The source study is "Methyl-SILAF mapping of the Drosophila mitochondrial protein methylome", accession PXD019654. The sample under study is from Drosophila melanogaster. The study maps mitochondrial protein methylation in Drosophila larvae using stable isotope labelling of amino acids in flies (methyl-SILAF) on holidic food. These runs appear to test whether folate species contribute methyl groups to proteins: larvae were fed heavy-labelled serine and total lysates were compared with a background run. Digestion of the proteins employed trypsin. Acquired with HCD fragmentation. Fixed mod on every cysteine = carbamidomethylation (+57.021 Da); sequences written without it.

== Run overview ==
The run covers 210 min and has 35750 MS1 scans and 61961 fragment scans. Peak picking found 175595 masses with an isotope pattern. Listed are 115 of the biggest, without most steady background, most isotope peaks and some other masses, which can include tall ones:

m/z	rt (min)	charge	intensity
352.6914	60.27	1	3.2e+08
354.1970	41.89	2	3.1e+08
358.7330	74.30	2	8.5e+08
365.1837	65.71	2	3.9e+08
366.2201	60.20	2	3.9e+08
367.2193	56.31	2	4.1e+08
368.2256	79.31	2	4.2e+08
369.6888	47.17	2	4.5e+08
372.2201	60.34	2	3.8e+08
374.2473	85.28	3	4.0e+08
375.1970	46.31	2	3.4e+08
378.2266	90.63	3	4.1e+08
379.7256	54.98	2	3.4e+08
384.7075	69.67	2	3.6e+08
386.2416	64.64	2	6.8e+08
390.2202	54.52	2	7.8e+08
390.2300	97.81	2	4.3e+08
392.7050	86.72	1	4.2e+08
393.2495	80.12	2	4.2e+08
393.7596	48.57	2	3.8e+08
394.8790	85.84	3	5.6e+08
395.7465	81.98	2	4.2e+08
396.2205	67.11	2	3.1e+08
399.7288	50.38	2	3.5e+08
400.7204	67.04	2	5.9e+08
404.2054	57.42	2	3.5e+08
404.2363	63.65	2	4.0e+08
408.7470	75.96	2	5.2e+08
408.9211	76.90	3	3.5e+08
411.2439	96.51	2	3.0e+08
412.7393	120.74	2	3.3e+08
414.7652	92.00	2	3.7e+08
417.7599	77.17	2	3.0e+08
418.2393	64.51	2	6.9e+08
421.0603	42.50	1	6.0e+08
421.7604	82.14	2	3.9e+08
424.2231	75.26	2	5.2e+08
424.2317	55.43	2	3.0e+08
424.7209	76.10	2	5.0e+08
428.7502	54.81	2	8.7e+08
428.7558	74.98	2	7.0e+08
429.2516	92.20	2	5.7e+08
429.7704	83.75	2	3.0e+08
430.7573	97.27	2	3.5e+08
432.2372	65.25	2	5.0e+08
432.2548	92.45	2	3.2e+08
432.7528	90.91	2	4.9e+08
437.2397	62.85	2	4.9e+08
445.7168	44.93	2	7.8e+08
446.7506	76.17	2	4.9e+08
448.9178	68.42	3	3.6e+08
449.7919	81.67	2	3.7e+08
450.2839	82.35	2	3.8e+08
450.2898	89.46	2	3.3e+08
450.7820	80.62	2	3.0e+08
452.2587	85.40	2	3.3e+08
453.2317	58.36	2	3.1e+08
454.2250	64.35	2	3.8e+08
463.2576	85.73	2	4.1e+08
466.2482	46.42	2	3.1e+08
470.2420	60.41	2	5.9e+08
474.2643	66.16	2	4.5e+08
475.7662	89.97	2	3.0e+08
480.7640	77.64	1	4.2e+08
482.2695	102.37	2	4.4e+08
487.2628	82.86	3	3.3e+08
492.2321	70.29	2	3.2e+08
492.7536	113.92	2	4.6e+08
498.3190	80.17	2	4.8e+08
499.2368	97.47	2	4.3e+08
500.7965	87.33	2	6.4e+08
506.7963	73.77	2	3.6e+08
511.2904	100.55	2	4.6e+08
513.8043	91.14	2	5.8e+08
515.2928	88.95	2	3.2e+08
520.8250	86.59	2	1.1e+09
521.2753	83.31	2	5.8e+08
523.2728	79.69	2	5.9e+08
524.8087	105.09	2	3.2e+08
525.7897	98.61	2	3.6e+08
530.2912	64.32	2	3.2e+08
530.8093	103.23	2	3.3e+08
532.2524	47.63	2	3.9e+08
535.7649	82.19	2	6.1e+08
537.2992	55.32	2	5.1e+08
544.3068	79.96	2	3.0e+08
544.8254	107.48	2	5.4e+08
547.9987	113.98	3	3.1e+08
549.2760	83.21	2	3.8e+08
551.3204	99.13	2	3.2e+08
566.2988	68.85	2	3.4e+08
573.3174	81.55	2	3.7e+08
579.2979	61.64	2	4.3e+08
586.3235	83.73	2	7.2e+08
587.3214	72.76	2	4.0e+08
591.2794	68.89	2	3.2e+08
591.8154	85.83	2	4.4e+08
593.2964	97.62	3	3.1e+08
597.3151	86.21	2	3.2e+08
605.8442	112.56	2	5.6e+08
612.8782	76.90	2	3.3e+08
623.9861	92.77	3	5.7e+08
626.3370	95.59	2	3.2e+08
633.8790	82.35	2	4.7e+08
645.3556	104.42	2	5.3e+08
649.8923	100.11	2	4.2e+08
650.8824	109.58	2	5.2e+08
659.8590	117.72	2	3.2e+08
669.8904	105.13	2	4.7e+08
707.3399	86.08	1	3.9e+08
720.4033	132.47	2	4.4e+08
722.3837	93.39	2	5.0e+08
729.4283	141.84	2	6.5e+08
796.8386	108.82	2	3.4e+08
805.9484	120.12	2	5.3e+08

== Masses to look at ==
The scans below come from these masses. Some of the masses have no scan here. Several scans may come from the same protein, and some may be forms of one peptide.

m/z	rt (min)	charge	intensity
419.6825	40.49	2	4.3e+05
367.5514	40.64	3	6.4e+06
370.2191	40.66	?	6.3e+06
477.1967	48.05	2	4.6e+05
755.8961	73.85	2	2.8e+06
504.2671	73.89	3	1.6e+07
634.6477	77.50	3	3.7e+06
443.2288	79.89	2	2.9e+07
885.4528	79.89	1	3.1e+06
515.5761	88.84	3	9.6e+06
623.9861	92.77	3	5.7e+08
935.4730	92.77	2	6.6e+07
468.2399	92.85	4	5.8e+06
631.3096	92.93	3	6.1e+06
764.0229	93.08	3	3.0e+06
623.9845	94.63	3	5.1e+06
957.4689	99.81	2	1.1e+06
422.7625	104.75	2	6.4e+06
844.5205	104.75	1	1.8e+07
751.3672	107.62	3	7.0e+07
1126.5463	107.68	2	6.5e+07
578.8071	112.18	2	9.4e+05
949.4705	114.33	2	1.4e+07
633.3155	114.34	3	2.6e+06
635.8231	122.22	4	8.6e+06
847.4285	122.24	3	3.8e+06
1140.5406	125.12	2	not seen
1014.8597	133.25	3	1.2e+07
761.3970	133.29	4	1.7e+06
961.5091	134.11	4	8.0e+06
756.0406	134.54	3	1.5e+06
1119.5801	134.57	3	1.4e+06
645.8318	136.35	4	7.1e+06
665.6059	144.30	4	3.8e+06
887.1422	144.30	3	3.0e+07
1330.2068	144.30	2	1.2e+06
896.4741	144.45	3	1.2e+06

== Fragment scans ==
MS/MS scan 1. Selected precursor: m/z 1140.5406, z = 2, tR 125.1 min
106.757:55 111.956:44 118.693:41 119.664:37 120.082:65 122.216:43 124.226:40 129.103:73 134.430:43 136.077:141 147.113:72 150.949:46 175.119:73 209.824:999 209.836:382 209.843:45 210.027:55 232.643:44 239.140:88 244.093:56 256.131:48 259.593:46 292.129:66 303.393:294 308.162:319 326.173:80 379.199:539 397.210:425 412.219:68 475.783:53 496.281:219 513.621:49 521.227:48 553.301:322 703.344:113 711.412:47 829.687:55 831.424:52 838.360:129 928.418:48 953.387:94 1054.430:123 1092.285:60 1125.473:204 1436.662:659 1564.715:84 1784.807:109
Marked peaks: [(175.119, "y1"), (838.360, "y7"), (953.387, "y8"), (1054.430, "y9"), (1125.473, "y10"), (1436.662, "y13"), (1564.715, "y14"), (1784.807, "y16"), (239.140, "b2"), (326.173, "b3"), (397.210, "b4"), (496.281, "b5"), (553.301, "b6"), (308.162, "b3-H2O"), (379.199, "b4-H2O"), (256.131, "int. PSA"), (292.129, "int. YQ"), (412.219, "int. PSAVG"), (136.077, "Imm-Y")]
Call: (+27.99)-IPSAVGYQPTLATDMGSMQER
Match confidence: 0.90
From: ATP synthase subunit beta, mitochondrial (ATPsynbeta, Q05825)

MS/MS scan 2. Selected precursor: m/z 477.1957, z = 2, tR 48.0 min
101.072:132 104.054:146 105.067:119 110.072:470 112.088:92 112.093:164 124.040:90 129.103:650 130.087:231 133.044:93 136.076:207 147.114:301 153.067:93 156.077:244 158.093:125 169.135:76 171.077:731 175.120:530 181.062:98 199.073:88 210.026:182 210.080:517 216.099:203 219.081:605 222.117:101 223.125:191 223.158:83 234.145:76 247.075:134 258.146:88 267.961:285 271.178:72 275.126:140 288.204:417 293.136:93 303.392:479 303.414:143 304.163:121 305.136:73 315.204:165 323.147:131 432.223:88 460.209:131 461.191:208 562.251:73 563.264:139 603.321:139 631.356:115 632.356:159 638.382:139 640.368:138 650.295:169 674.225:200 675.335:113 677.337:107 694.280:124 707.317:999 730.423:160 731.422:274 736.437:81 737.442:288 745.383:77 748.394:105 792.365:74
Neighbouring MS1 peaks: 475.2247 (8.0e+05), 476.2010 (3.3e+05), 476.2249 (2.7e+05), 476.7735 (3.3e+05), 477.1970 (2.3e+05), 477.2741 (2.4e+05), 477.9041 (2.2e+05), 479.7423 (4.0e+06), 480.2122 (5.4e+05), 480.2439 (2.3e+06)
Marked peaks: [(175.120, "y1"), (304.163, "y2"), (432.223, "y3"), (563.264, "y4"), (650.295, "y5"), (707.317, "y6"), (247.075, "b2"), (158.093, "y1-NH3"), (219.081, "a2"), (101.072, "Imm-Q"), (104.054, "Imm-M"), (112.088, "Imm-R-NH3")]
Call: DMGSMQER
Match confidence: 0.99
From: ATP synthase subunit beta, mitochondrial (ATPsynbeta, Q05825)

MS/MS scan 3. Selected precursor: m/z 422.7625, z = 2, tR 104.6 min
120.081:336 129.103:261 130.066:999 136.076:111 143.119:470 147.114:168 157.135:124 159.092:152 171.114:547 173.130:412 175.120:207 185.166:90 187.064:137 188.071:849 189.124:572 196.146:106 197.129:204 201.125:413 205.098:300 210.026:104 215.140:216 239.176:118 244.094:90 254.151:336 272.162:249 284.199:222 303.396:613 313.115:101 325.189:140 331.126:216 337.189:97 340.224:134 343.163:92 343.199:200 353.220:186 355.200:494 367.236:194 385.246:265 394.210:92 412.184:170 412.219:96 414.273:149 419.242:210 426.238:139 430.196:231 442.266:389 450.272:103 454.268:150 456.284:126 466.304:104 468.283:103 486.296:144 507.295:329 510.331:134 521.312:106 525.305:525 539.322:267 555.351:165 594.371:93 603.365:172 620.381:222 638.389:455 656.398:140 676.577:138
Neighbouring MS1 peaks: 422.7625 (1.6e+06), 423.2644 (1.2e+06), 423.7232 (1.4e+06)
Marked peaks: [(189.124, "y2"), (171.114, "b2"), (284.199, "b3"), (385.246, "b4"), (442.266, "b5"), (555.351, "b6"), (656.398, "b7"), (272.162, "y3-H2O"), (367.236, "b4-H2O"), (638.389, "b7-H2O"), (143.119, "a2"), (414.273, "a5"), (343.199, "int. ALTG")]
Call: VALTGLTVA
Match confidence: 0.98
From: ATP synthase subunit beta, mitochondrial (ATPsynbeta, Q05825)

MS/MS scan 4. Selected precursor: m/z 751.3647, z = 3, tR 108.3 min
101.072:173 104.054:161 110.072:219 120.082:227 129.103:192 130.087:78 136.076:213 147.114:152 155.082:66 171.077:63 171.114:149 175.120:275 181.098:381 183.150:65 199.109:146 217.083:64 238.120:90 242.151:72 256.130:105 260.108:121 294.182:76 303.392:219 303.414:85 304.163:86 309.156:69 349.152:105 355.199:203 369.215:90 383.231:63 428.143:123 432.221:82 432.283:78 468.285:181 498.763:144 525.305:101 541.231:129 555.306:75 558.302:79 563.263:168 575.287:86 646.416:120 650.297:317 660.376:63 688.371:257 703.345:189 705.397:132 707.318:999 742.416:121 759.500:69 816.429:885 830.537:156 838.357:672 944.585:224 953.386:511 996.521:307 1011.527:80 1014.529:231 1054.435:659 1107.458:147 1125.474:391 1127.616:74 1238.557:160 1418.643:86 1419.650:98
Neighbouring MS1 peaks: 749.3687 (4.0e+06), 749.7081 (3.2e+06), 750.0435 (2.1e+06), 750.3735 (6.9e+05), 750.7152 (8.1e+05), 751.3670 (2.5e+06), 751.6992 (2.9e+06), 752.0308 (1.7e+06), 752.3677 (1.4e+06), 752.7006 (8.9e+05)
Relative to scan 1, the neutral mass is about 27.99 Da lighter. Recurring here: that scan's y1, y7, y8, y9 and y10. Moved by the same mass: that scan's b4 to 369.215, b5 to 468.285, b6 to 525.305.
Marked peaks: [(175.120, "y1"), (304.163, "y2"), (432.221, "y3"), (563.263, "y4"), (650.297, "y5"), (707.318, "y6"), (838.357, "y7"), (953.386, "y8"), (1054.435, "y9"), (1125.474, "y10"), (1238.557, "y11"), (369.215, "b4"), (468.285, "b5"), (525.305, "b6"), (688.371, "b7"), (816.429, "b8"), (1014.529, "b10"), (1127.616, "b11"), (1107.458, "y10-H2O"), (1418.643, "y13-H2O"), (996.521, "b10-H2O"), (183.150, "a2"), (660.376, "a7"), (171.114, "int. AV"), (181.098, "int. PT-H2O"), (199.109, "int. PT"), (217.083, "int. TD"), (238.120, "int. PSA-H2O"), (256.130, "int. PSA"), (260.108, "int. MQ"), (349.152, "int. GYQ"), (355.199, "int. PSAV"), (383.231, "int. PTLA"), (575.287, "int. PSAVGY"), (101.072, "Imm-Q"), (104.054, "Imm-M"), (136.076, "Imm-Y"), (1419.650, "y13-H2O 13C")]
Call: IPSAVGYQPTLATDMGSMQER
Match confidence: 0.99
From: ATP synthase subunit beta, mitochondrial (ATPsynbeta, Q05825)

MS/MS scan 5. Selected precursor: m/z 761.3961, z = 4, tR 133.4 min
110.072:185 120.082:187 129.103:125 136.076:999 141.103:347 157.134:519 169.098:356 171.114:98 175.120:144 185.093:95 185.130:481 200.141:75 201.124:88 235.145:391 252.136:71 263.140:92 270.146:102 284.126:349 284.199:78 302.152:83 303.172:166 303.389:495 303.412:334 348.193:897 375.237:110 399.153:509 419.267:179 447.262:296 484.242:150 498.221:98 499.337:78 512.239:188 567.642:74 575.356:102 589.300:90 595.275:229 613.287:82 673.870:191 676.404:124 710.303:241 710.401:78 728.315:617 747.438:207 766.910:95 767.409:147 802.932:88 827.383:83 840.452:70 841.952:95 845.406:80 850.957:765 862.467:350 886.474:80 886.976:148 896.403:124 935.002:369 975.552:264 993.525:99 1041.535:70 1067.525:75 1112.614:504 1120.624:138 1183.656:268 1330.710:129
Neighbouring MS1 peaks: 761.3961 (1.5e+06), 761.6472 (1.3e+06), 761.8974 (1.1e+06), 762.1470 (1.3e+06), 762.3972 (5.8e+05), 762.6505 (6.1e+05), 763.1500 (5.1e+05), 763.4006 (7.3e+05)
Marked peaks: [(175.120, "y1"), (375.237, "y3"), (575.356, "y5"), (676.404, "y6"), (747.438, "y7"), (862.467, "y8"), (975.552, "y9"), (1112.614, "y10"), (1183.656, "y11"), (1330.710, "y12"), (766.910, "y14++"), (850.957, "y16++"), (567.642, "y16+++"), (886.474, "y17++"), (935.002, "y18++"), (185.130, "b2"), (348.193, "b3"), (447.262, "b4"), (845.406, "b8"), (841.952, "y16-H2O++"), (1041.535, "b10-H2O"), (157.134, "a2"), (419.267, "a4"), (141.103, "int. PA-CO"), (169.098, "int. PA"), (201.124, "int. TV"), (235.145, "int. YV-CO"), (252.136, "int. PAT-H2O"), (263.140, "int. YV"), (270.146, "int. PAT"), (284.126, "int. PAD"), (399.153, "int. PADD"), (512.239, "int. PADDL"), (589.300, "int. PATTFA"), (613.287, "int. PADDLT"), (110.072, "Imm-H"), (120.082, "Imm-F"), (136.076, "Imm-Y"), (767.409, "y14++ 13C"), (886.976, "y17++ 13C")]
Call: AIYVPADDLTDPAPATTFAHLDATTVLSR
Match confidence: 0.99
From: ATP synthase subunit beta, mitochondrial (ATPsynbeta, Q05825)

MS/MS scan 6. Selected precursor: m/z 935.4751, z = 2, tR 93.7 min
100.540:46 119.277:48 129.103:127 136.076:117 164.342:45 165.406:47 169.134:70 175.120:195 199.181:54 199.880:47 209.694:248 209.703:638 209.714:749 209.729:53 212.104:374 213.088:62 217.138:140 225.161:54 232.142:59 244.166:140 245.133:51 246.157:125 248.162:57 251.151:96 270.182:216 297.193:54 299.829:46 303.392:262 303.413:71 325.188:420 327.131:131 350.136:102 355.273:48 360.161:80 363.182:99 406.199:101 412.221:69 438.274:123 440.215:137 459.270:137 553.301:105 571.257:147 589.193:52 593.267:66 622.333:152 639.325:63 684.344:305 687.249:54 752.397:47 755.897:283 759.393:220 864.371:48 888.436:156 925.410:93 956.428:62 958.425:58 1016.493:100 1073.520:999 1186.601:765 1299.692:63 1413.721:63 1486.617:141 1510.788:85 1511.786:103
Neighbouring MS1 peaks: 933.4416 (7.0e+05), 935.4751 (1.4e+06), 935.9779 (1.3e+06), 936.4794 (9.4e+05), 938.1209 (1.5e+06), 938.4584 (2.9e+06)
Marked peaks: [(175.120, "y1"), (246.157, "y2"), (459.270, "y4"), (622.333, "y5"), (759.393, "y6"), (888.436, "y7"), (1016.493, "y8"), (1073.520, "y9"), (1186.601, "y10"), (1299.692, "y11"), (1413.721, "y12"), (1510.788, "y13"), (755.897, "y13++"), (245.133, "b2"), (360.161, "b3"), (571.257, "b5"), (684.344, "b6"), (217.138, "a2"), (212.104, "int. PN"), (213.088, "int. DP"), (325.188, "int. PNI"), (327.131, "int. DPN"), (438.274, "int. PNII"), (440.215, "int. DPNI"), (136.076, "Imm-Y"), (1511.786, "y13 13C")]
Call: IMDPNIIGQEHYNVAR
Match confidence: 0.99
From: ATP synthase subunit beta, mitochondrial (ATPsynbeta, Q05825)

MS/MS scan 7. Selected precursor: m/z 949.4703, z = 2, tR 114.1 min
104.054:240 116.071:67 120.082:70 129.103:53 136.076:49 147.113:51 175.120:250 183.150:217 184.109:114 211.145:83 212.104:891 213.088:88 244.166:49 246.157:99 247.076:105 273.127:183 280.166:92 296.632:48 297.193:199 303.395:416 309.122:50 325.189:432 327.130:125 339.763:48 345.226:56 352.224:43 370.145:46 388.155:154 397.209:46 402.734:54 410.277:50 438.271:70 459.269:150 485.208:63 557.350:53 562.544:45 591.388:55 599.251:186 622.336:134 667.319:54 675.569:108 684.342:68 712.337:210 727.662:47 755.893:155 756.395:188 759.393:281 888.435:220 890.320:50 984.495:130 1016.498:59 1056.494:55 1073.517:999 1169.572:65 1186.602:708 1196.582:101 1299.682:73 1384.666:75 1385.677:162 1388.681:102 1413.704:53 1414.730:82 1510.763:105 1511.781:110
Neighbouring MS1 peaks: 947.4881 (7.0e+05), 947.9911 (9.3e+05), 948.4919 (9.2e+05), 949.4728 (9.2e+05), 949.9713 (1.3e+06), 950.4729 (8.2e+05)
Relative to scan 6, this peptide measures about 27.99 Da heavier. Recurring here: scan 6's y5, y6, y7, y8, y9, y10, y11 and y13++. Moved by the same mass: that scan's b2 to 273.127, b3 to 388.155, b5 to 599.251, b6 to 712.337.
Marked peaks: [(175.120, "y1"), (246.157, "y2"), (345.226, "y3"), (459.269, "y4"), (622.336, "y5"), (759.393, "y6"), (888.435, "y7"), (1016.498, "y8"), (1073.517, "y9"), (1186.602, "y10"), (1299.682, "y11"), (755.893, "y13++"), (273.127, "b2"), (388.155, "b3"), (485.208, "b4"), (599.251, "b5"), (712.337, "b6"), (1056.494, "y9-NH3"), (1169.572, "y10-NH3"), (370.145, "b3-H2O"), (684.342, "a6"), (184.109, "int. PN-CO"), (212.104, "int. PN"), (213.088, "int. DP"), (247.076, "int. MD"), (325.189, "int. PNI"), (327.130, "int. DPN"), (438.271, "int. PNII"), (104.054, "Imm-M"), (136.076, "Imm-Y"), (756.395, "y13++ 13C")]
Call: (+27.99)-IMDPNIIGQEHYNVAR
Match confidence: 0.85
From: ATP synthase subunit beta, mitochondrial (ATPsynbeta, Q05825)

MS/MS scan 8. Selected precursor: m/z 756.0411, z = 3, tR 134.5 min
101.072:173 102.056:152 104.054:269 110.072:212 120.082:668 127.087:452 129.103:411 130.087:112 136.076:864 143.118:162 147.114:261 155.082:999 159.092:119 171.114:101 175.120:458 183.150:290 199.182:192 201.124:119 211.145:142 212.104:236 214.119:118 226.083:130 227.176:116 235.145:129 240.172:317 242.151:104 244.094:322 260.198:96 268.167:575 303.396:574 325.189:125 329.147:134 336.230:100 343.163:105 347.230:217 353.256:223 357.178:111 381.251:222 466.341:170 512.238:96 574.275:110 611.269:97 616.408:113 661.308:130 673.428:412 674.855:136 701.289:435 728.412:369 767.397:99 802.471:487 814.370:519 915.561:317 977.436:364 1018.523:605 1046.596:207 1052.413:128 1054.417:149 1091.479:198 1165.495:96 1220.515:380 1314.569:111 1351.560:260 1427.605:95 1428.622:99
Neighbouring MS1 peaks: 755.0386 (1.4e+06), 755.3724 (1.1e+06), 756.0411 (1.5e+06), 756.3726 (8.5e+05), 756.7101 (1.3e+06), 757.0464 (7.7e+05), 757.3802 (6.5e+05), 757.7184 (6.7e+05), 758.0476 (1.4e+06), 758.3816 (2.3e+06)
Marked peaks: [(147.114, "y1"), (260.198, "y2"), (347.230, "y3"), (616.408, "y6"), (673.428, "y7"), (802.471, "y8"), (915.561, "y9"), (1046.596, "y10"), (701.289, "b6"), (814.370, "b7"), (977.436, "b8"), (1091.479, "b9"), (1220.515, "b10"), (1351.560, "b11"), (129.103, "y1-H2O"), (130.087, "y1-NH3"), (102.056, "a1"), (214.119, "int. GGV"), (226.083, "int. EGG-H2O"), (244.094, "int. EGG"), (343.163, "int. NDL"), (357.178, "int. IEGG"), (104.054, "Imm-M"), (136.076, "Imm-Y")]
Call: (+27.99)-TREGNDLYNEMIEGGVISLK
Match confidence: 0.60
From: ATP synthase subunit beta, mitochondrial (ATPsynbeta, Q05825), if the peptide is right

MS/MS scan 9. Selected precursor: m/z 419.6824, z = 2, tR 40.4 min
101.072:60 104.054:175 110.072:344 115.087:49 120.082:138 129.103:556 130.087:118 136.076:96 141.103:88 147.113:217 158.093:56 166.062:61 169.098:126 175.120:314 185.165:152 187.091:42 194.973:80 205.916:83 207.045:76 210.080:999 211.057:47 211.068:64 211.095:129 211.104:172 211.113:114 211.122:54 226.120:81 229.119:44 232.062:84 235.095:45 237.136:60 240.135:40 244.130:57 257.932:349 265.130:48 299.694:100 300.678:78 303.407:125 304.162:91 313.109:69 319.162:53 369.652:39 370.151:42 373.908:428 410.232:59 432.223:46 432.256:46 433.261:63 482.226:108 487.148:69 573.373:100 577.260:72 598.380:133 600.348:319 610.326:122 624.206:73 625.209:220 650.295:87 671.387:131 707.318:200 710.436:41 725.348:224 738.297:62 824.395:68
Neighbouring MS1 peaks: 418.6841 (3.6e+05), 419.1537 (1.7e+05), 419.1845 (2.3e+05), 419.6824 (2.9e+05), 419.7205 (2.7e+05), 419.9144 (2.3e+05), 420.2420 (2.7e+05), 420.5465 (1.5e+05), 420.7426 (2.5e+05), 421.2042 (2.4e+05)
Compared with scan 2, the neutral mass is about 115.03 Da lighter. Recurring here: that scan's y1, y2, y3, y5 and y6.
Marked peaks: [(175.120, "y1"), (304.162, "y2"), (432.223, "y3"), (650.295, "y5"), (707.318, "y6"), (158.093, "y1-NH3"), (101.072, "Imm-Q"), (104.054, "Imm-M")]
Call: MGSMQER
Match confidence: 0.85
From: ATP synthase subunit beta, mitochondrial (ATPsynbeta, Q05825)

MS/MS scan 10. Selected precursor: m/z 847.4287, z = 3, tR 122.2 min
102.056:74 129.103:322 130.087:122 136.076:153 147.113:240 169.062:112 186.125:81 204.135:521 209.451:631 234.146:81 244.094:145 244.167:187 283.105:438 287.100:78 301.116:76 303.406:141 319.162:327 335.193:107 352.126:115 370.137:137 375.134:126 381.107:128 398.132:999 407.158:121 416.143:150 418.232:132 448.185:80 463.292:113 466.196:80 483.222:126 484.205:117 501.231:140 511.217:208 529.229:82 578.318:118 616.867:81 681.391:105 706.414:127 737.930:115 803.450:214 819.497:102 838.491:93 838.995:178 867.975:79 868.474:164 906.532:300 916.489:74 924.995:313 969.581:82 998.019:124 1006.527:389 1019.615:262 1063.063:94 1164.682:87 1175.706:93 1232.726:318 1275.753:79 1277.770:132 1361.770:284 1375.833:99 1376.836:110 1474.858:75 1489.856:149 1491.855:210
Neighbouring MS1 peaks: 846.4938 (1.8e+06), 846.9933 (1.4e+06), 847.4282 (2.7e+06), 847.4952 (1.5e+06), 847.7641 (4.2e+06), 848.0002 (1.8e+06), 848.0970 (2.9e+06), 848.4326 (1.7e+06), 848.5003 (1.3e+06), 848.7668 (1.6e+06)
Marked peaks: [(147.113, "y1"), (234.146, "y2"), (335.193, "y3"), (463.292, "y4"), (578.318, "y5"), (706.414, "y6"), (819.497, "y7"), (906.532, "y8"), (1019.615, "y9"), (1175.706, "y11"), (1232.726, "y12"), (616.867, "y12++"), (1361.770, "y13"), (681.391, "y13++"), (1474.858, "y14"), (737.930, "y14++"), (803.450, "y15++"), (867.975, "y16++"), (924.995, "y17++"), (1006.527, "y18++"), (1063.063, "y19++"), (301.116, "b3"), (416.143, "b4"), (529.229, "b5"), (129.103, "y1-H2O"), (130.087, "y1-NH3"), (916.489, "y17-NH3++"), (998.019, "y18-NH3++"), (169.062, "b2-H2O"), (283.105, "b3-H2O"), (398.132, "b4-H2O"), (511.217, "b5-H2O"), (102.056, "a1"), (501.231, "a5"), (244.094, "int. NE"), (287.100, "int. GND"), (375.134, "int. NEM"), (407.158, "int. YNE"), (136.076, "Imm-Y")]
Call: EGNDLYNEMIEGGVISLKDKTSK
Match confidence: 0.99
From: ATP synthase subunit beta, mitochondrial (ATPsynbeta, Q05825)

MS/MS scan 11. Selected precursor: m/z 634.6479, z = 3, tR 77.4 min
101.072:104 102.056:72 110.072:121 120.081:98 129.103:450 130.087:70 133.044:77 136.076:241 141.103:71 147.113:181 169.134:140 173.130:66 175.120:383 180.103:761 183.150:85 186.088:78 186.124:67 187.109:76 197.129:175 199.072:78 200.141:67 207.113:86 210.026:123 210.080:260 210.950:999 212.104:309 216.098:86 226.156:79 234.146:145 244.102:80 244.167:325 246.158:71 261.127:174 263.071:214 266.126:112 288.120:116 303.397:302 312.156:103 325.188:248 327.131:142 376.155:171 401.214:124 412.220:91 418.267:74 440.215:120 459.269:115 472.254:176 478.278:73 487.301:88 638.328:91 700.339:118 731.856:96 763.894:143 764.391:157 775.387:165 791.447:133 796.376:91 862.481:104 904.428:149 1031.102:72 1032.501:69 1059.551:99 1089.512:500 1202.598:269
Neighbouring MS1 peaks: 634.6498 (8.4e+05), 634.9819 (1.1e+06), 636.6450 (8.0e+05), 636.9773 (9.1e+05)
Marked peaks: [(175.120, "y1"), (246.158, "y2"), (459.269, "y4"), (775.387, "y6"), (904.428, "y7"), (1032.501, "y8"), (1089.512, "y9"), (1202.598, "y10"), (763.894, "y13++"), (261.127, "b2"), (376.155, "b3"), (700.339, "b6"), (197.129, "b2-CH4SO"), (312.156, "b3-CH4SO"), (325.188, "int. PNI"), (327.131, "int. DPN"), (440.215, "int. DPNI"), (101.072, "Imm-Q"), (102.056, "Imm-E"), (110.072, "Imm-H"), (136.076, "Imm-Y"), (764.391, "y13++ 13C")]
Call: IM(+15.99)DPNIIGQEH(+15.99)YNVAR
Match confidence: 0.40
From: ATP synthase subunit beta, mitochondrial (ATPsynbeta, Q05825), if the peptide is right

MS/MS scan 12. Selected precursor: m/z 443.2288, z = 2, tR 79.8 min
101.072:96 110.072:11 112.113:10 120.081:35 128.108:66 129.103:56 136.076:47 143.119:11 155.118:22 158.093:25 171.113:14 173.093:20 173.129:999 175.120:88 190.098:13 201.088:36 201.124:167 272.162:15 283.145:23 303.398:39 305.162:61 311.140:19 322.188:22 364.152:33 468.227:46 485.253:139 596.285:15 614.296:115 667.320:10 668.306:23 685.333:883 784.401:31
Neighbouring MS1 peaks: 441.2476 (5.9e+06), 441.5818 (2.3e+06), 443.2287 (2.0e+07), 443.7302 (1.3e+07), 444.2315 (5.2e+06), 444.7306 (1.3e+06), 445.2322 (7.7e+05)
Marked peaks: [(175.120, "y1"), (322.188, "y2"), (485.253, "y3"), (614.296, "y4"), (685.333, "y5"), (784.401, "y6"), (201.124, "b2"), (272.162, "b3"), (158.093, "y1-NH3"), (305.162, "y2-NH3"), (468.227, "y3-NH3"), (596.285, "y4-H2O"), (667.320, "y5-H2O"), (668.306, "y5-NH3"), (173.129, "a2"), (143.119, "int. VA-CO"), (171.113, "int. VA"), (173.093, "int. AE-CO"), (201.088, "int. AE"), (283.145, "int. YF-CO"), (311.140, "int. YF"), (364.152, "int. AEY"), (120.081, "Imm-F"), (136.076, "Imm-Y")]
Call: TVAEYFR
Match confidence: 0.99
From: ATP synthase subunit beta, mitochondrial (ATPsynbeta, Q05825)

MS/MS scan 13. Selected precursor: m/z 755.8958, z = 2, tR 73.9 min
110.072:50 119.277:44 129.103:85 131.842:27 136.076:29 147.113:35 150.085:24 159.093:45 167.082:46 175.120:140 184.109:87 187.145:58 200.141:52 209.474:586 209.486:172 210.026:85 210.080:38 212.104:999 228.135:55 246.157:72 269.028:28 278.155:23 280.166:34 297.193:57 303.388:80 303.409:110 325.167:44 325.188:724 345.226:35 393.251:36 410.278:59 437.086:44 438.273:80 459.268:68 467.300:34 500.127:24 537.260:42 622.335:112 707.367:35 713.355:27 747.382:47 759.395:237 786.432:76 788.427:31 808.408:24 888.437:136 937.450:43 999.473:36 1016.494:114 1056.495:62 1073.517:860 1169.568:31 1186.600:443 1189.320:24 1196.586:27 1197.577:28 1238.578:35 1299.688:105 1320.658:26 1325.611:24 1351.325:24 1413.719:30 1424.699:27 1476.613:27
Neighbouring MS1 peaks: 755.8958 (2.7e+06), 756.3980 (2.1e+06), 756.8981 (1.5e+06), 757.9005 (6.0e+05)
Against scan 6, this peptide measures about 359.16 Da lighter. Shared peaks include that scan's y5, y6, y7, y8, y9, y10, y11 and y12. Shifted by that mass: scan 6's b5 to 212.104 (b2 here), b6 to 325.188 (b3 here).
Marked peaks: [(175.120, "y1"), (246.157, "y2"), (345.226, "y3"), (459.268, "y4"), (622.335, "y5"), (759.395, "y6"), (888.437, "y7"), (1016.494, "y8"), (1073.517, "y9"), (537.260, "y9++"), (1186.600, "y10"), (1299.688, "y11"), (1413.719, "y12"), (707.367, "y12++"), (212.104, "b2"), (325.188, "b3"), (438.273, "b4"), (999.473, "y8-NH3"), (1056.495, "y9-NH3"), (1169.568, "y10-NH3"), (184.109, "a2"), (297.193, "a3"), (410.278, "a4"), (747.382, "precursor-NH3++"), (200.141, "int. NI-CO"), (228.135, "int. NI"), (110.072, "Imm-H"), (136.076, "Imm-Y")]
Call: PNIIGQEHYNVAR
Match confidence: 0.99
From: ATP synthase subunit beta, mitochondrial (ATPsynbeta, Q05825)

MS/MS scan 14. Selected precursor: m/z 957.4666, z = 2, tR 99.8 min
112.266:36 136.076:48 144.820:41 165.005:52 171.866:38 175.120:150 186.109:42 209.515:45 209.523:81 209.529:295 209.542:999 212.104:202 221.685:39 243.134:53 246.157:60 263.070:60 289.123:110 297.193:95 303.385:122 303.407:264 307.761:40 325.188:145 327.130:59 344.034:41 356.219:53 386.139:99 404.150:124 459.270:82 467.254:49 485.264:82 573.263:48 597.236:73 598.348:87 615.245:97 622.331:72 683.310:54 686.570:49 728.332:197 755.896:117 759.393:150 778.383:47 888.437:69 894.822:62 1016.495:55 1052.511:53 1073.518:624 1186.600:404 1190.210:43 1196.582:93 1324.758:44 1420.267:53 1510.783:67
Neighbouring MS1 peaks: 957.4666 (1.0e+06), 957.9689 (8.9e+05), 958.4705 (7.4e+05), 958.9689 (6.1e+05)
Compared with scan 7, the neutral mass is about 15.99 Da heavier. Shared peaks include scan 7's y4, y5, y6, y7, y8, y9, y10 and y13++. Moved by the same mass: scan 7's b2 to 289.123, b3 to 404.150, b5 to 615.245, b6 to 728.332.
Marked peaks: [(175.120, "y1"), (246.157, "y2"), (459.270, "y4"), (622.331, "y5"), (759.393, "y6"), (888.437, "y7"), (1016.495, "y8"), (1073.518, "y9"), (1186.600, "y10"), (1510.783, "y13"), (755.896, "y13++"), (289.123, "b2"), (404.150, "b3"), (615.245, "b5"), (728.332, "b6"), (386.139, "b3-H2O"), (597.236, "b5-H2O"), (212.104, "int. PN"), (263.070, "int. M(+15.99)D"), (325.188, "int. PNI"), (327.130, "int. DPN"), (136.076, "Imm-Y")]
Call: (+27.99)-IM(+15.99)DPNIIGQEHYNVAR
Match confidence: 0.90
From: ATP synthase subunit beta, mitochondrial (ATPsynbeta, Q05825)

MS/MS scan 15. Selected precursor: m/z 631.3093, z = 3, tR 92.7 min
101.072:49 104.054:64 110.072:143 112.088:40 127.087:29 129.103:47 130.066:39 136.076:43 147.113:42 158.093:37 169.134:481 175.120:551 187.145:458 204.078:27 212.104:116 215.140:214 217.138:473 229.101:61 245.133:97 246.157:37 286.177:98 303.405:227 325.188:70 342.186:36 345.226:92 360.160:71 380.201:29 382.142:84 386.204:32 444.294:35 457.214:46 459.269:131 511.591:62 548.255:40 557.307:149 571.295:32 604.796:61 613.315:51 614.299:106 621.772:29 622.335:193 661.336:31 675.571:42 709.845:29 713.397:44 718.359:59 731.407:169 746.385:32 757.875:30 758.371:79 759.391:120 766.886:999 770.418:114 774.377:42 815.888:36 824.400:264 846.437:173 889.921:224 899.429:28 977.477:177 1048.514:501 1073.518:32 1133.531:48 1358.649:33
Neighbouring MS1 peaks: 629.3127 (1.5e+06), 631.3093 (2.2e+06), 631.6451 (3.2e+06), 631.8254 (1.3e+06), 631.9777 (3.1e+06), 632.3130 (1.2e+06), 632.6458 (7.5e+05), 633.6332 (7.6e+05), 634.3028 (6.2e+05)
Compared with scan 6, the neutral mass is about 21.97 Da heavier. The peaks in common include scan 6's b2, b3, y1, y2, y4, y5 and y6. Moved by the same mass, divided by the ion's charge: scan 6's y13++ to 766.886.
Marked peaks: [(175.120, "y1"), (246.157, "y2"), (345.226, "y3"), (459.269, "y4"), (622.335, "y5"), (759.391, "y6"), (380.201, "y6++"), (548.255, "y9++"), (604.796, "y10++"), (661.336, "y11++"), (718.359, "y12++"), (766.886, "y13++"), (511.591, "y13+++"), (824.400, "y14++"), (889.921, "y15++"), (245.133, "b2"), (360.160, "b3"), (457.214, "b4"), (1133.531, "b10"), (158.093, "y1-NH3"), (709.845, "y12-NH3++"), (757.875, "y13-H2O++"), (758.371, "y13-NH3++"), (815.888, "y14-NH3++"), (217.138, "a2"), (212.104, "int. PN"), (325.188, "int. PNI"), (101.072, "Imm-Q"), (104.054, "Imm-M"), (110.072, "Imm-H"), (112.088, "Imm-R-NH3"), (136.076, "Imm-Y")]
Call: IMDPNIIGQEHYNVAR and a sodium ion in place of a proton (+21.982 Da), position not fixed by the fragments
Match confidence: 0.90
From: ATP synthase subunit beta, mitochondrial (ATPsynbeta, Q05825)

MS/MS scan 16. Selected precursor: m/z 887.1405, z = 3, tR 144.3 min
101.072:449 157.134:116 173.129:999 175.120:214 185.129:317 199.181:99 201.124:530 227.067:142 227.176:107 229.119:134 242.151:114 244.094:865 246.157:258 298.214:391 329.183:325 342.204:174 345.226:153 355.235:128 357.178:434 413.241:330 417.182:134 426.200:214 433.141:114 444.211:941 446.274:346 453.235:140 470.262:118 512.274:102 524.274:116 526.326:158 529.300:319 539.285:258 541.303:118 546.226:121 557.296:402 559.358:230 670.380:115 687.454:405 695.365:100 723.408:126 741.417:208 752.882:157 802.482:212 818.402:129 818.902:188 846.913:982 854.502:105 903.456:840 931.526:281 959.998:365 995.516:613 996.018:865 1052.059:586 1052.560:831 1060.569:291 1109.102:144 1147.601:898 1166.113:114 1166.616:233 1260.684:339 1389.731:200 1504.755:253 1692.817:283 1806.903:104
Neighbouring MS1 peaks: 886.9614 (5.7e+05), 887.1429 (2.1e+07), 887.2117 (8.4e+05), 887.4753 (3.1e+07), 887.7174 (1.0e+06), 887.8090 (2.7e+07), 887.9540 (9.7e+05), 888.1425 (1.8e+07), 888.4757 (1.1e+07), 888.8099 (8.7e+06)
Marked peaks: [(175.120, "y1"), (246.157, "y2"), (345.226, "y3"), (446.274, "y4"), (559.358, "y5"), (687.454, "y6"), (802.482, "y7"), (931.526, "y8"), (1060.569, "y9"), (1147.601, "y10"), (1260.684, "y11"), (1389.731, "y12"), (695.365, "y12++"), (1504.755, "y13"), (752.882, "y13++"), (818.402, "y14++"), (1692.817, "y15"), (846.913, "y15++"), (903.456, "y16++"), (959.998, "y17++"), (995.516, "y18++"), (1052.059, "y19++"), (1166.113, "y21++"), (201.124, "b2"), (329.183, "b3"), (444.211, "b4"), (557.296, "b5"), (670.380, "b6"), (741.417, "b7"), (854.502, "b8"), (426.200, "b4-H2O"), (539.285, "b5-H2O"), (723.408, "b7-H2O"), (173.129, "a2"), (529.300, "a5"), (157.134, "int. IA-CO"), (185.129, "int. IA"), (199.181, "int. II-CO"), (227.176, "int. II"), (229.119, "int. DI"), (242.151, "int. LQ"), (244.094, "int. QD"), (298.214, "int. IIA"), (342.204, "int. DII"), (355.235, "int. AILG"), (357.178, "int. LQD"), (413.241, "int. DIIA"), (417.182, "int. LGMD"), (433.141, "int. GMDE"), (470.262, "int. LQDI"), (101.072, "Imm-Q"), (818.902, "y14++ 13C"), (996.018, "y18++ 13C"), (1052.560, "y19++ 13C"), (1166.616, "y21++ 13C")]
Call: SLQDIIAILGMDELSEEDKLTVAR
Match confidence: 0.99
From: ATP synthase subunit beta, mitochondrial (ATPsynbeta, Q05825)

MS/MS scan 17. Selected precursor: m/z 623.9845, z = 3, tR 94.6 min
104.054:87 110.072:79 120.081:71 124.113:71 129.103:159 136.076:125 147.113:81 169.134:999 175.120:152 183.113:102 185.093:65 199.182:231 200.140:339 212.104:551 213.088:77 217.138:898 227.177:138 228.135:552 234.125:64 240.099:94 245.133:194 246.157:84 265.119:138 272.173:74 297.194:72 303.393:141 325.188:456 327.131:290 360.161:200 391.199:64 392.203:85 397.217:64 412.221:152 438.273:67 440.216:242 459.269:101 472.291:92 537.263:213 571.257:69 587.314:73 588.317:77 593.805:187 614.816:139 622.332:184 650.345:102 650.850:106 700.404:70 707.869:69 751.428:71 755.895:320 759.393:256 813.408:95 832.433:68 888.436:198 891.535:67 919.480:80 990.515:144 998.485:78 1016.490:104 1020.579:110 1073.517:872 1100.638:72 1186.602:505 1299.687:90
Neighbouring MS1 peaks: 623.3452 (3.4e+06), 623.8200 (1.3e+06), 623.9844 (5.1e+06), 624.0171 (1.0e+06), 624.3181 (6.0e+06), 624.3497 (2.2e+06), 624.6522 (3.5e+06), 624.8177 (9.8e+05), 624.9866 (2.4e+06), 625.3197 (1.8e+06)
The same neutral mass as scan 6, in a different charge state. Shared peaks include that scan's y5, y6, y7, y8, y9, y10, y11 and y13++.
Marked peaks: [(175.120, "y1"), (246.157, "y2"), (459.269, "y4"), (622.332, "y5"), (759.393, "y6"), (888.436, "y7"), (1016.490, "y8"), (1073.517, "y9"), (537.263, "y9++"), (1186.602, "y10"), (593.805, "y10++"), (1299.687, "y11"), (650.345, "y11++"), (755.895, "y13++"), (813.408, "y14++"), (245.133, "b2"), (360.161, "b3"), (571.257, "b5"), (998.485, "y8-H2O"), (217.138, "a2"), (185.093, "int. DP-CO"), (199.182, "int. II-CO"), (200.140, "int. NI-CO"), (212.104, "int. PN"), (213.088, "int. DP"), (227.177, "int. II"), (228.135, "int. NI"), (325.188, "int. PNI"), (327.131, "int. DPN"), (438.273, "int. PNII"), (440.216, "int. DPNI"), (104.054, "Imm-M"), (110.072, "Imm-H"), (136.076, "Imm-Y"), (650.850, "y11++ 13C")]
Call: IMDPNIIGQEHYNVAR
Match confidence: 0.99
From: ATP synthase subunit beta, mitochondrial (ATPsynbeta, Q05825)

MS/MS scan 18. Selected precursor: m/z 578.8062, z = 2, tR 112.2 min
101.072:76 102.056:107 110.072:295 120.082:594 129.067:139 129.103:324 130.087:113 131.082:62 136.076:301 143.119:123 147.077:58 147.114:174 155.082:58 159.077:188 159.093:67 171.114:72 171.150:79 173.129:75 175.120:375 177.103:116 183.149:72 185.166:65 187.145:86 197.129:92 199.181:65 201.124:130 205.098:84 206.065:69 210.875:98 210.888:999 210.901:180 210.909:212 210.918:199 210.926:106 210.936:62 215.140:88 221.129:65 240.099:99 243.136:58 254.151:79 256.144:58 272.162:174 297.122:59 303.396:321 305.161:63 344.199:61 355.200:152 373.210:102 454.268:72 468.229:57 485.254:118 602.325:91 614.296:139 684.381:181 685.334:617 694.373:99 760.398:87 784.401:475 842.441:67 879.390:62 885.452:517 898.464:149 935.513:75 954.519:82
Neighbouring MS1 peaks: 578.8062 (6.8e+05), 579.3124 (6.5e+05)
Against scan 12, this peptide measures about 271.15 Da heavier. Recurring here: scan 12's y1, y3, y4, y5 and y6.
Marked peaks: [(175.120, "y1"), (485.254, "y3"), (614.296, "y4"), (685.334, "y5"), (784.401, "y6"), (885.452, "y7"), (159.077, "b2"), (272.162, "b3"), (373.210, "b4"), (305.161, "y2-NH3"), (468.229, "y3-NH3"), (254.151, "b3-H2O"), (355.200, "b4-H2O"), (454.268, "b5-H2O"), (131.082, "a2"), (143.119, "int. GL-CO"), (171.114, "int. GL"), (173.129, "int. TV-CO"), (187.145, "int. LT-CO"), (197.129, "int. LT-H2O"), (201.124, "int. TV"), (215.140, "int. LT"), (102.056, "Imm-E"), (120.082, "Imm-F"), (136.076, "Imm-Y")]
Call: TGLTVAEYFR
Match confidence: 0.99
From: ATP synthase subunit beta, mitochondrial (ATPsynbeta, Q05825)

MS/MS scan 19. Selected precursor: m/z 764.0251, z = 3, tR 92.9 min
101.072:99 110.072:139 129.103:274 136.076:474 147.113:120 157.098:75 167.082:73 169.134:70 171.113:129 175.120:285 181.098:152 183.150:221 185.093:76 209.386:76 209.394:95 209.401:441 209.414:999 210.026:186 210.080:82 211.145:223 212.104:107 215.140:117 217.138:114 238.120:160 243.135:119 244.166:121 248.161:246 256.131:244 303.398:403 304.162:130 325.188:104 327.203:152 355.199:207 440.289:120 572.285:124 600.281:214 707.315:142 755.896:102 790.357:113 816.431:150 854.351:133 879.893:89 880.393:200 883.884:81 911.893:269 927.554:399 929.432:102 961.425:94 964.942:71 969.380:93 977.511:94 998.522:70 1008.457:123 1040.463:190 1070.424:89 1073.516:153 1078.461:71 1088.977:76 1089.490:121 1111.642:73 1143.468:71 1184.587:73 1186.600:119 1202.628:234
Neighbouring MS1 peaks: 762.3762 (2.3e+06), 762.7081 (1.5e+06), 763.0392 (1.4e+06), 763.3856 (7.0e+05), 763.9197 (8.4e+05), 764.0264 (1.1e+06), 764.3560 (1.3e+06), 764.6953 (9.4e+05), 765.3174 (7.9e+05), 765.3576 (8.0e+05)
Marked peaks: nothing assigned
Call: unassigned

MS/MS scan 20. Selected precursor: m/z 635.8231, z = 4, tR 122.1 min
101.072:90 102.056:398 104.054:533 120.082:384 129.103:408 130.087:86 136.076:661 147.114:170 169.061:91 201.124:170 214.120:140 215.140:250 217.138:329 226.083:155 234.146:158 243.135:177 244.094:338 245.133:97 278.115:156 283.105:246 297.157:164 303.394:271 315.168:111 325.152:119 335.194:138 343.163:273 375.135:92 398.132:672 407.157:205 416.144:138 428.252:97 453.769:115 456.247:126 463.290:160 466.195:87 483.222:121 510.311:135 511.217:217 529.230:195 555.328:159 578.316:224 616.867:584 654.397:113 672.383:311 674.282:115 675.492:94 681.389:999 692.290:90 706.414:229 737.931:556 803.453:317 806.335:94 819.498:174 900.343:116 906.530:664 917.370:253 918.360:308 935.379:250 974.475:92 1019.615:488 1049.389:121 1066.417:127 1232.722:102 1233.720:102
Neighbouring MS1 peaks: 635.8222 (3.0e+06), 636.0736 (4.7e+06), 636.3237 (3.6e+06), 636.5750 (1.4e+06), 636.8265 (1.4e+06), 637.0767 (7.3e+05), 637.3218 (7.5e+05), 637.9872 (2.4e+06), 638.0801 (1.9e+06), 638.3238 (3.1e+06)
Same neutral mass as scan 10, at another charge and at about the same time. Recurring here: that scan's y7, y8, y9, y12, y12++, y13++, y14++ and y15++.
Marked peaks: [(147.114, "y1"), (234.146, "y2"), (335.194, "y3"), (463.290, "y4"), (578.316, "y5"), (706.414, "y6"), (819.498, "y7"), (906.530, "y8"), (453.769, "y8++"), (1019.615, "y9"), (510.311, "y9++"), (1232.722, "y12"), (616.867, "y12++"), (681.389, "y13++"), (737.931, "y14++"), (803.453, "y15++"), (416.144, "b4"), (529.230, "b5"), (692.290, "b6"), (806.335, "b7"), (935.379, "b8"), (1066.417, "b9"), (129.103, "y1-H2O"), (130.087, "y1-NH3"), (672.383, "y13-H2O++"), (169.061, "b2-H2O"), (283.105, "b3-H2O"), (398.132, "b4-H2O"), (511.217, "b5-H2O"), (674.282, "b6-H2O"), (917.370, "b8-H2O"), (918.360, "b8-NH3"), (1049.389, "b9-NH3"), (102.056, "a1"), (201.124, "int. IS"), (214.120, "int. GGV"), (215.140, "int. IE-CO"), (217.138, "int. MI-CO"), (226.083, "int. NE-H2O"), (243.135, "int. IE"), (244.094, "int. NE"), (245.133, "int. MI"), (278.115, "int. YN"), (343.163, "int. NDL"), (375.135, "int. NEM"), (407.157, "int. YNE"), (104.054, "Imm-M"), (136.076, "Imm-Y"), (1233.720, "y12 13C")]
Call: EGNDLYNEMIEGGVISLKDKTSK
Match confidence: 0.99
From: ATP synthase subunit beta, mitochondrial (ATPsynbeta, Q05825)

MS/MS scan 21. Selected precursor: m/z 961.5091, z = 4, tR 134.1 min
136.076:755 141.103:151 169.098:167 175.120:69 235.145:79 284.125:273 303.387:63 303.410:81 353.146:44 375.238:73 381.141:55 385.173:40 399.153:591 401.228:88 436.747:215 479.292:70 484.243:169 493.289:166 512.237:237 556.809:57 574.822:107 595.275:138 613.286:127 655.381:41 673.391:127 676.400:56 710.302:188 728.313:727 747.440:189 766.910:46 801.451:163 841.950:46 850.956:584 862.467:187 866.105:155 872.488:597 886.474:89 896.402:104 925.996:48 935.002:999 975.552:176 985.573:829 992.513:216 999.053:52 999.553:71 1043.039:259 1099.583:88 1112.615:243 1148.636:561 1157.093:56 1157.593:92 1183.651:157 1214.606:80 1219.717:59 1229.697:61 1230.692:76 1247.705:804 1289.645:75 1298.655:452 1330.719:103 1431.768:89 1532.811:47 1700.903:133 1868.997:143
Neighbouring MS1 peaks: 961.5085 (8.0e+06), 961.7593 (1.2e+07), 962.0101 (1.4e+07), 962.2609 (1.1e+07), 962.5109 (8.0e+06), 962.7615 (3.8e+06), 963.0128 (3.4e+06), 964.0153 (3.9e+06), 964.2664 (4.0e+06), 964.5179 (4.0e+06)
Against scan 5, the neutral mass is about 800.45 Da heavier. Shared peaks include that scan's y9, y10, y11, y12, y14++, y16++, y17++ and y18++. Shifted by that mass: scan 5's b2 to 985.573 (b10 here), b3 to 1148.636 (b11 here), b4 to 1247.705 (b12 here).
Marked peaks: [(175.120, "y1"), (375.238, "y3"), (676.400, "y6"), (747.440, "y7"), (862.467, "y8"), (975.552, "y9"), (1112.615, "y10"), (556.809, "y10++"), (1183.651, "y11"), (1330.719, "y12"), (1431.768, "y13"), (1532.811, "y14"), (766.910, "y14++"), (1700.903, "y16"), (850.956, "y16++"), (886.474, "y17++"), (1868.997, "y18"), (935.002, "y18++"), (992.513, "y19++"), (1043.039, "y20++"), (1099.583, "y21++"), (1157.093, "y22++"), (1214.606, "y23++"), (1298.655, "y25++"), (866.105, "y25+++"), (673.391, "b7"), (801.451, "b8"), (401.228, "b8++"), (872.488, "b9"), (436.747, "b9++"), (985.573, "b10"), (493.289, "b10++"), (1148.636, "b11"), (574.822, "b11++"), (1247.705, "b12"), (841.950, "y16-H2O++"), (925.996, "y18-H2O++"), (1289.645, "y25-H2O++"), (169.098, "b2-NH3"), (235.145, "b5-H2O++"), (655.381, "b7-H2O"), (1229.697, "b12-H2O"), (1219.717, "a12"), (284.125, "int. PAD"), (385.173, "int. TDPA"), (399.153, "int. PADD"), (512.237, "int. PADDL"), (613.286, "int. PADDLT"), (136.076, "Imm-Y"), (1157.593, "y22++ 13C"), (1230.692, "b12-H2O 13C")]
Call: KGSITSVQAIYVPADDLTDPAPATTFAHLDATTVLSR
Match confidence: 0.99
From: ATP synthase subunit beta, mitochondrial (ATPsynbeta, Q05825)

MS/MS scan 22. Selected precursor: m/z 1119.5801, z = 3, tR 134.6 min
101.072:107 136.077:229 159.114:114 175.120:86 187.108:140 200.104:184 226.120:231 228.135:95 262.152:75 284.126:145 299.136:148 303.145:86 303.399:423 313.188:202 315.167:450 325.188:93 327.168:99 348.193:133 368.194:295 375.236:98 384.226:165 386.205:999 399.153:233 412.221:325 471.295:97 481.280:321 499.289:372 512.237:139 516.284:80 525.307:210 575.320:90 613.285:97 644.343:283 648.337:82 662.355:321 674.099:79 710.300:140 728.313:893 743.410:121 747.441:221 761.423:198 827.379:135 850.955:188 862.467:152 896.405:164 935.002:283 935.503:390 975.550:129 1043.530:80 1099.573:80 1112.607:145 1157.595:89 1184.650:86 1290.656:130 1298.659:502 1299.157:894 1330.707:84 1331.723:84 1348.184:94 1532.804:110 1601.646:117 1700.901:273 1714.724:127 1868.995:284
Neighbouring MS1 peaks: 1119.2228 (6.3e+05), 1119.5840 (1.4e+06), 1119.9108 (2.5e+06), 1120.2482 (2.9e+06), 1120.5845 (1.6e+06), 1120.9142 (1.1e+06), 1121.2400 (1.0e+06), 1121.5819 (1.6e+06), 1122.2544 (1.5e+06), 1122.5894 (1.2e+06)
Compared with scan 5, this peptide measures about 314.16 Da heavier. Recurring here: scan 5's y3, y7, y8, y9, y10, y12, y16++ and y18++. Moved by the same mass: that scan's b2 to 499.289 (b5 here), b3 to 662.355 (b6 here), b4 to 761.423 (b7 here).
Marked peaks: [(175.120, "y1"), (262.152, "y2"), (375.236, "y3"), (747.441, "y7"), (862.467, "y8"), (975.550, "y9"), (1112.607, "y10"), (1330.707, "y12"), (1532.804, "y14"), (1700.901, "y16"), (850.955, "y16++"), (1868.995, "y18"), (935.002, "y18++"), (1099.573, "y21++"), (1298.659, "y25++"), (1348.184, "y26++"), (187.108, "b2"), (315.167, "b3"), (386.205, "b4"), (499.289, "b5"), (662.355, "b6"), (761.423, "b7"), (368.194, "b4-H2O"), (481.280, "b5-H2O"), (644.343, "b6-H2O"), (743.410, "b7-H2O"), (159.114, "a2"), (471.295, "a5"), (200.104, "int. QA"), (228.135, "int. VQ"), (284.126, "int. PAD"), (313.188, "int. QAI"), (348.193, "int. AIY"), (399.153, "int. PADD"), (512.237, "int. PADDL"), (613.285, "int. PADDLT"), (101.072, "Imm-Q"), (136.077, "Imm-Y"), (935.503, "y18++ 13C"), (1299.157, "y25++ 13C")]
Call: SVQAIYVPADDLTDPAPATTFAHLDATTVLSR
Match confidence: 0.99
From: ATP synthase subunit beta, mitochondrial (ATPsynbeta, Q05825)

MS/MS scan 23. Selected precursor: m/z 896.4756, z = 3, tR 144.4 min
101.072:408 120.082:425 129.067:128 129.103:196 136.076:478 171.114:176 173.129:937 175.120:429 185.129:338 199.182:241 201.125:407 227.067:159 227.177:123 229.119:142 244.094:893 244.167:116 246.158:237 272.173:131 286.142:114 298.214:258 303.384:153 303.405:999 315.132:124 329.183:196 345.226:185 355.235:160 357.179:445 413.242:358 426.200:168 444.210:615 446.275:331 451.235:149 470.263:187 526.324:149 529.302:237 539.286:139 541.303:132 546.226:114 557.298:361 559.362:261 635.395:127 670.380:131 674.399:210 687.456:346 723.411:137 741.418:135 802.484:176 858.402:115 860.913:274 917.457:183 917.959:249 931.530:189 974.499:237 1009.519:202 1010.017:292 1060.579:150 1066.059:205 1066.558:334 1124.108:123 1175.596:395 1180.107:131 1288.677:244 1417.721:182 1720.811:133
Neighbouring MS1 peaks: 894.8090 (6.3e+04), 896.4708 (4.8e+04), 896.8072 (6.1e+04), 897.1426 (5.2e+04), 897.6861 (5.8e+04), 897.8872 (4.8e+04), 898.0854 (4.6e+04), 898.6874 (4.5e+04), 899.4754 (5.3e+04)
Relative to scan 16, this peptide measures about 28.01 Da heavier. The peaks in common include that scan's y2, y3, y4, y5, y6, y7, y8 and y9. Moved by the same mass, divided by the ion's charge: that scan's y10 to 1175.596, y11 to 1288.677, y12 to 1417.721, y15 to 1720.811, y15++ to 860.913.
Marked peaks: [(175.120, "y1"), (246.158, "y2"), (345.226, "y3"), (446.275, "y4"), (559.362, "y5"), (687.456, "y6"), (802.484, "y7"), (931.530, "y8"), (1060.579, "y9"), (1175.596, "y10"), (1288.677, "y11"), (1417.721, "y12"), (1720.811, "y15"), (860.913, "y15++"), (917.457, "y16++"), (1009.519, "y18++"), (1066.059, "y19++"), (1180.107, "y21++"), (201.125, "b2"), (329.183, "b3"), (444.210, "b4"), (557.298, "b5"), (670.380, "b6"), (741.418, "b7"), (426.200, "b4-H2O"), (539.286, "b5-H2O"), (723.411, "b7-H2O"), (173.129, "a2"), (529.302, "a5"), (171.114, "int. LG"), (185.129, "int. IA"), (199.182, "int. II-CO"), (227.177, "int. II"), (229.119, "int. DI"), (244.094, "int. QD"), (298.214, "int. IIA"), (355.235, "int. AILG"), (357.179, "int. LQD"), (413.242, "int. DIIA"), (470.263, "int. LQDI"), (101.072, "Imm-Q"), (917.959, "y16++ 13C"), (1010.017, "y18++ 13C"), (1066.558, "y19++ 13C")]
Call: SLQDIIAILGMDELS(+27.99)EEDKLTVAR
Match confidence: 0.90
From: ATP synthase subunit beta, mitochondrial (ATPsynbeta, Q05825)

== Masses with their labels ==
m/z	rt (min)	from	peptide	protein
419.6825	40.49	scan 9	MGSMQER	ATPsynbeta
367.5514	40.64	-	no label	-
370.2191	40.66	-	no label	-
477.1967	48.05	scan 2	DMGSMQER	ATPsynbeta
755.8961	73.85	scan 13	PNIIGQEHYNVAR	ATPsynbeta
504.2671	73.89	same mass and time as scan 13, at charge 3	PNIIGQEHYNVAR	ATPsynbeta
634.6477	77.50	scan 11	IM(+15.99)DPNIIGQEH(+15.99)YNVAR (only a guess)	ATPsynbeta, if the peptide is right
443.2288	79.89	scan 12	TVAEYFR	ATPsynbeta
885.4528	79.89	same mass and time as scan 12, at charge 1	TVAEYFR	ATPsynbeta
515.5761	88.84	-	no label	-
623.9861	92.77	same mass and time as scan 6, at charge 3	IMDPNIIGQEHYNVAR	ATPsynbeta
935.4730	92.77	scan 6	IMDPNIIGQEHYNVAR	ATPsynbeta
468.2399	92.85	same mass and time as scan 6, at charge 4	IMDPNIIGQEHYNVAR	ATPsynbeta
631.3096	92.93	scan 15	IMDPNIIGQEHYNVAR plus a sodium ion in place of a proton (+21.982 Da), site not determined	ATPsynbeta
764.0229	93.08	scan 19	no label	-
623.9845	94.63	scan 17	IMDPNIIGQEHYNVAR	ATPsynbeta
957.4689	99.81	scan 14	(+27.99)-IM(+15.99)DPNIIGQEHYNVAR	ATPsynbeta
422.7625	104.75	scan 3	VALTGLTVA	ATPsynbeta
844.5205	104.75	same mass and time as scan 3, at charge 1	VALTGLTVA	ATPsynbeta
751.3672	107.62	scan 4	IPSAVGYQPTLATDMGSMQER	ATPsynbeta
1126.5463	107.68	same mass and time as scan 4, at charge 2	IPSAVGYQPTLATDMGSMQER	ATPsynbeta
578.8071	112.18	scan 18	TGLTVAEYFR	ATPsynbeta
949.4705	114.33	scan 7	(+27.99)-IMDPNIIGQEHYNVAR	ATPsynbeta
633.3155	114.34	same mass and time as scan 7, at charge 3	(+27.99)-IMDPNIIGQEHYNVAR	ATPsynbeta
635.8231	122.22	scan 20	EGNDLYNEMIEGGVISLKDKTSK	ATPsynbeta
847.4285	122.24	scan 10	EGNDLYNEMIEGGVISLKDKTSK	ATPsynbeta
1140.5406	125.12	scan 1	(+27.99)-IPSAVGYQPTLATDMGSMQER	ATPsynbeta
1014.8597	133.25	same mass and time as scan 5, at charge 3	AIYVPADDLTDPAPATTFAHLDATTVLSR	ATPsynbeta
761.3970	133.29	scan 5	AIYVPADDLTDPAPATTFAHLDATTVLSR	ATPsynbeta
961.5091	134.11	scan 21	KGSITSVQAIYVPADDLTDPAPATTFAHLDATTVLSR	ATPsynbeta
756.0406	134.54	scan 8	(+27.99)-TREGNDLYNEMIEGGVISLK (uncertain)	ATPsynbeta, if the peptide is right
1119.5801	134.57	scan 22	SVQAIYVPADDLTDPAPATTFAHLDATTVLSR	ATPsynbeta
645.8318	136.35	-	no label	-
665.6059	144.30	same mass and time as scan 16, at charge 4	SLQDIIAILGMDELSEEDKLTVAR	ATPsynbeta
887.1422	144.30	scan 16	SLQDIIAILGMDELSEEDKLTVAR	ATPsynbeta
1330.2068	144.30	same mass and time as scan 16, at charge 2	SLQDIIAILGMDELSEEDKLTVAR	ATPsynbeta
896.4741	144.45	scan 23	SLQDIIAILGMDELS(+27.99)EEDKLTVAR	ATPsynbeta

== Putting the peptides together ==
- Scans 1, 2, 3, 4, 5, 6, 7, 9, 10, 12, 13, 14, 15, 16, 17, 18, 20, 21, 22 and 23: 13 peptides of ATP synthase subunit beta, mitochondrial (ATPsynbeta, Q05825). These scans cover residues 219-241, 259-271, 302-322, 328-364, 384-399 and 410-433 of its 505 residues. Scans 8 and 11 may belong here too.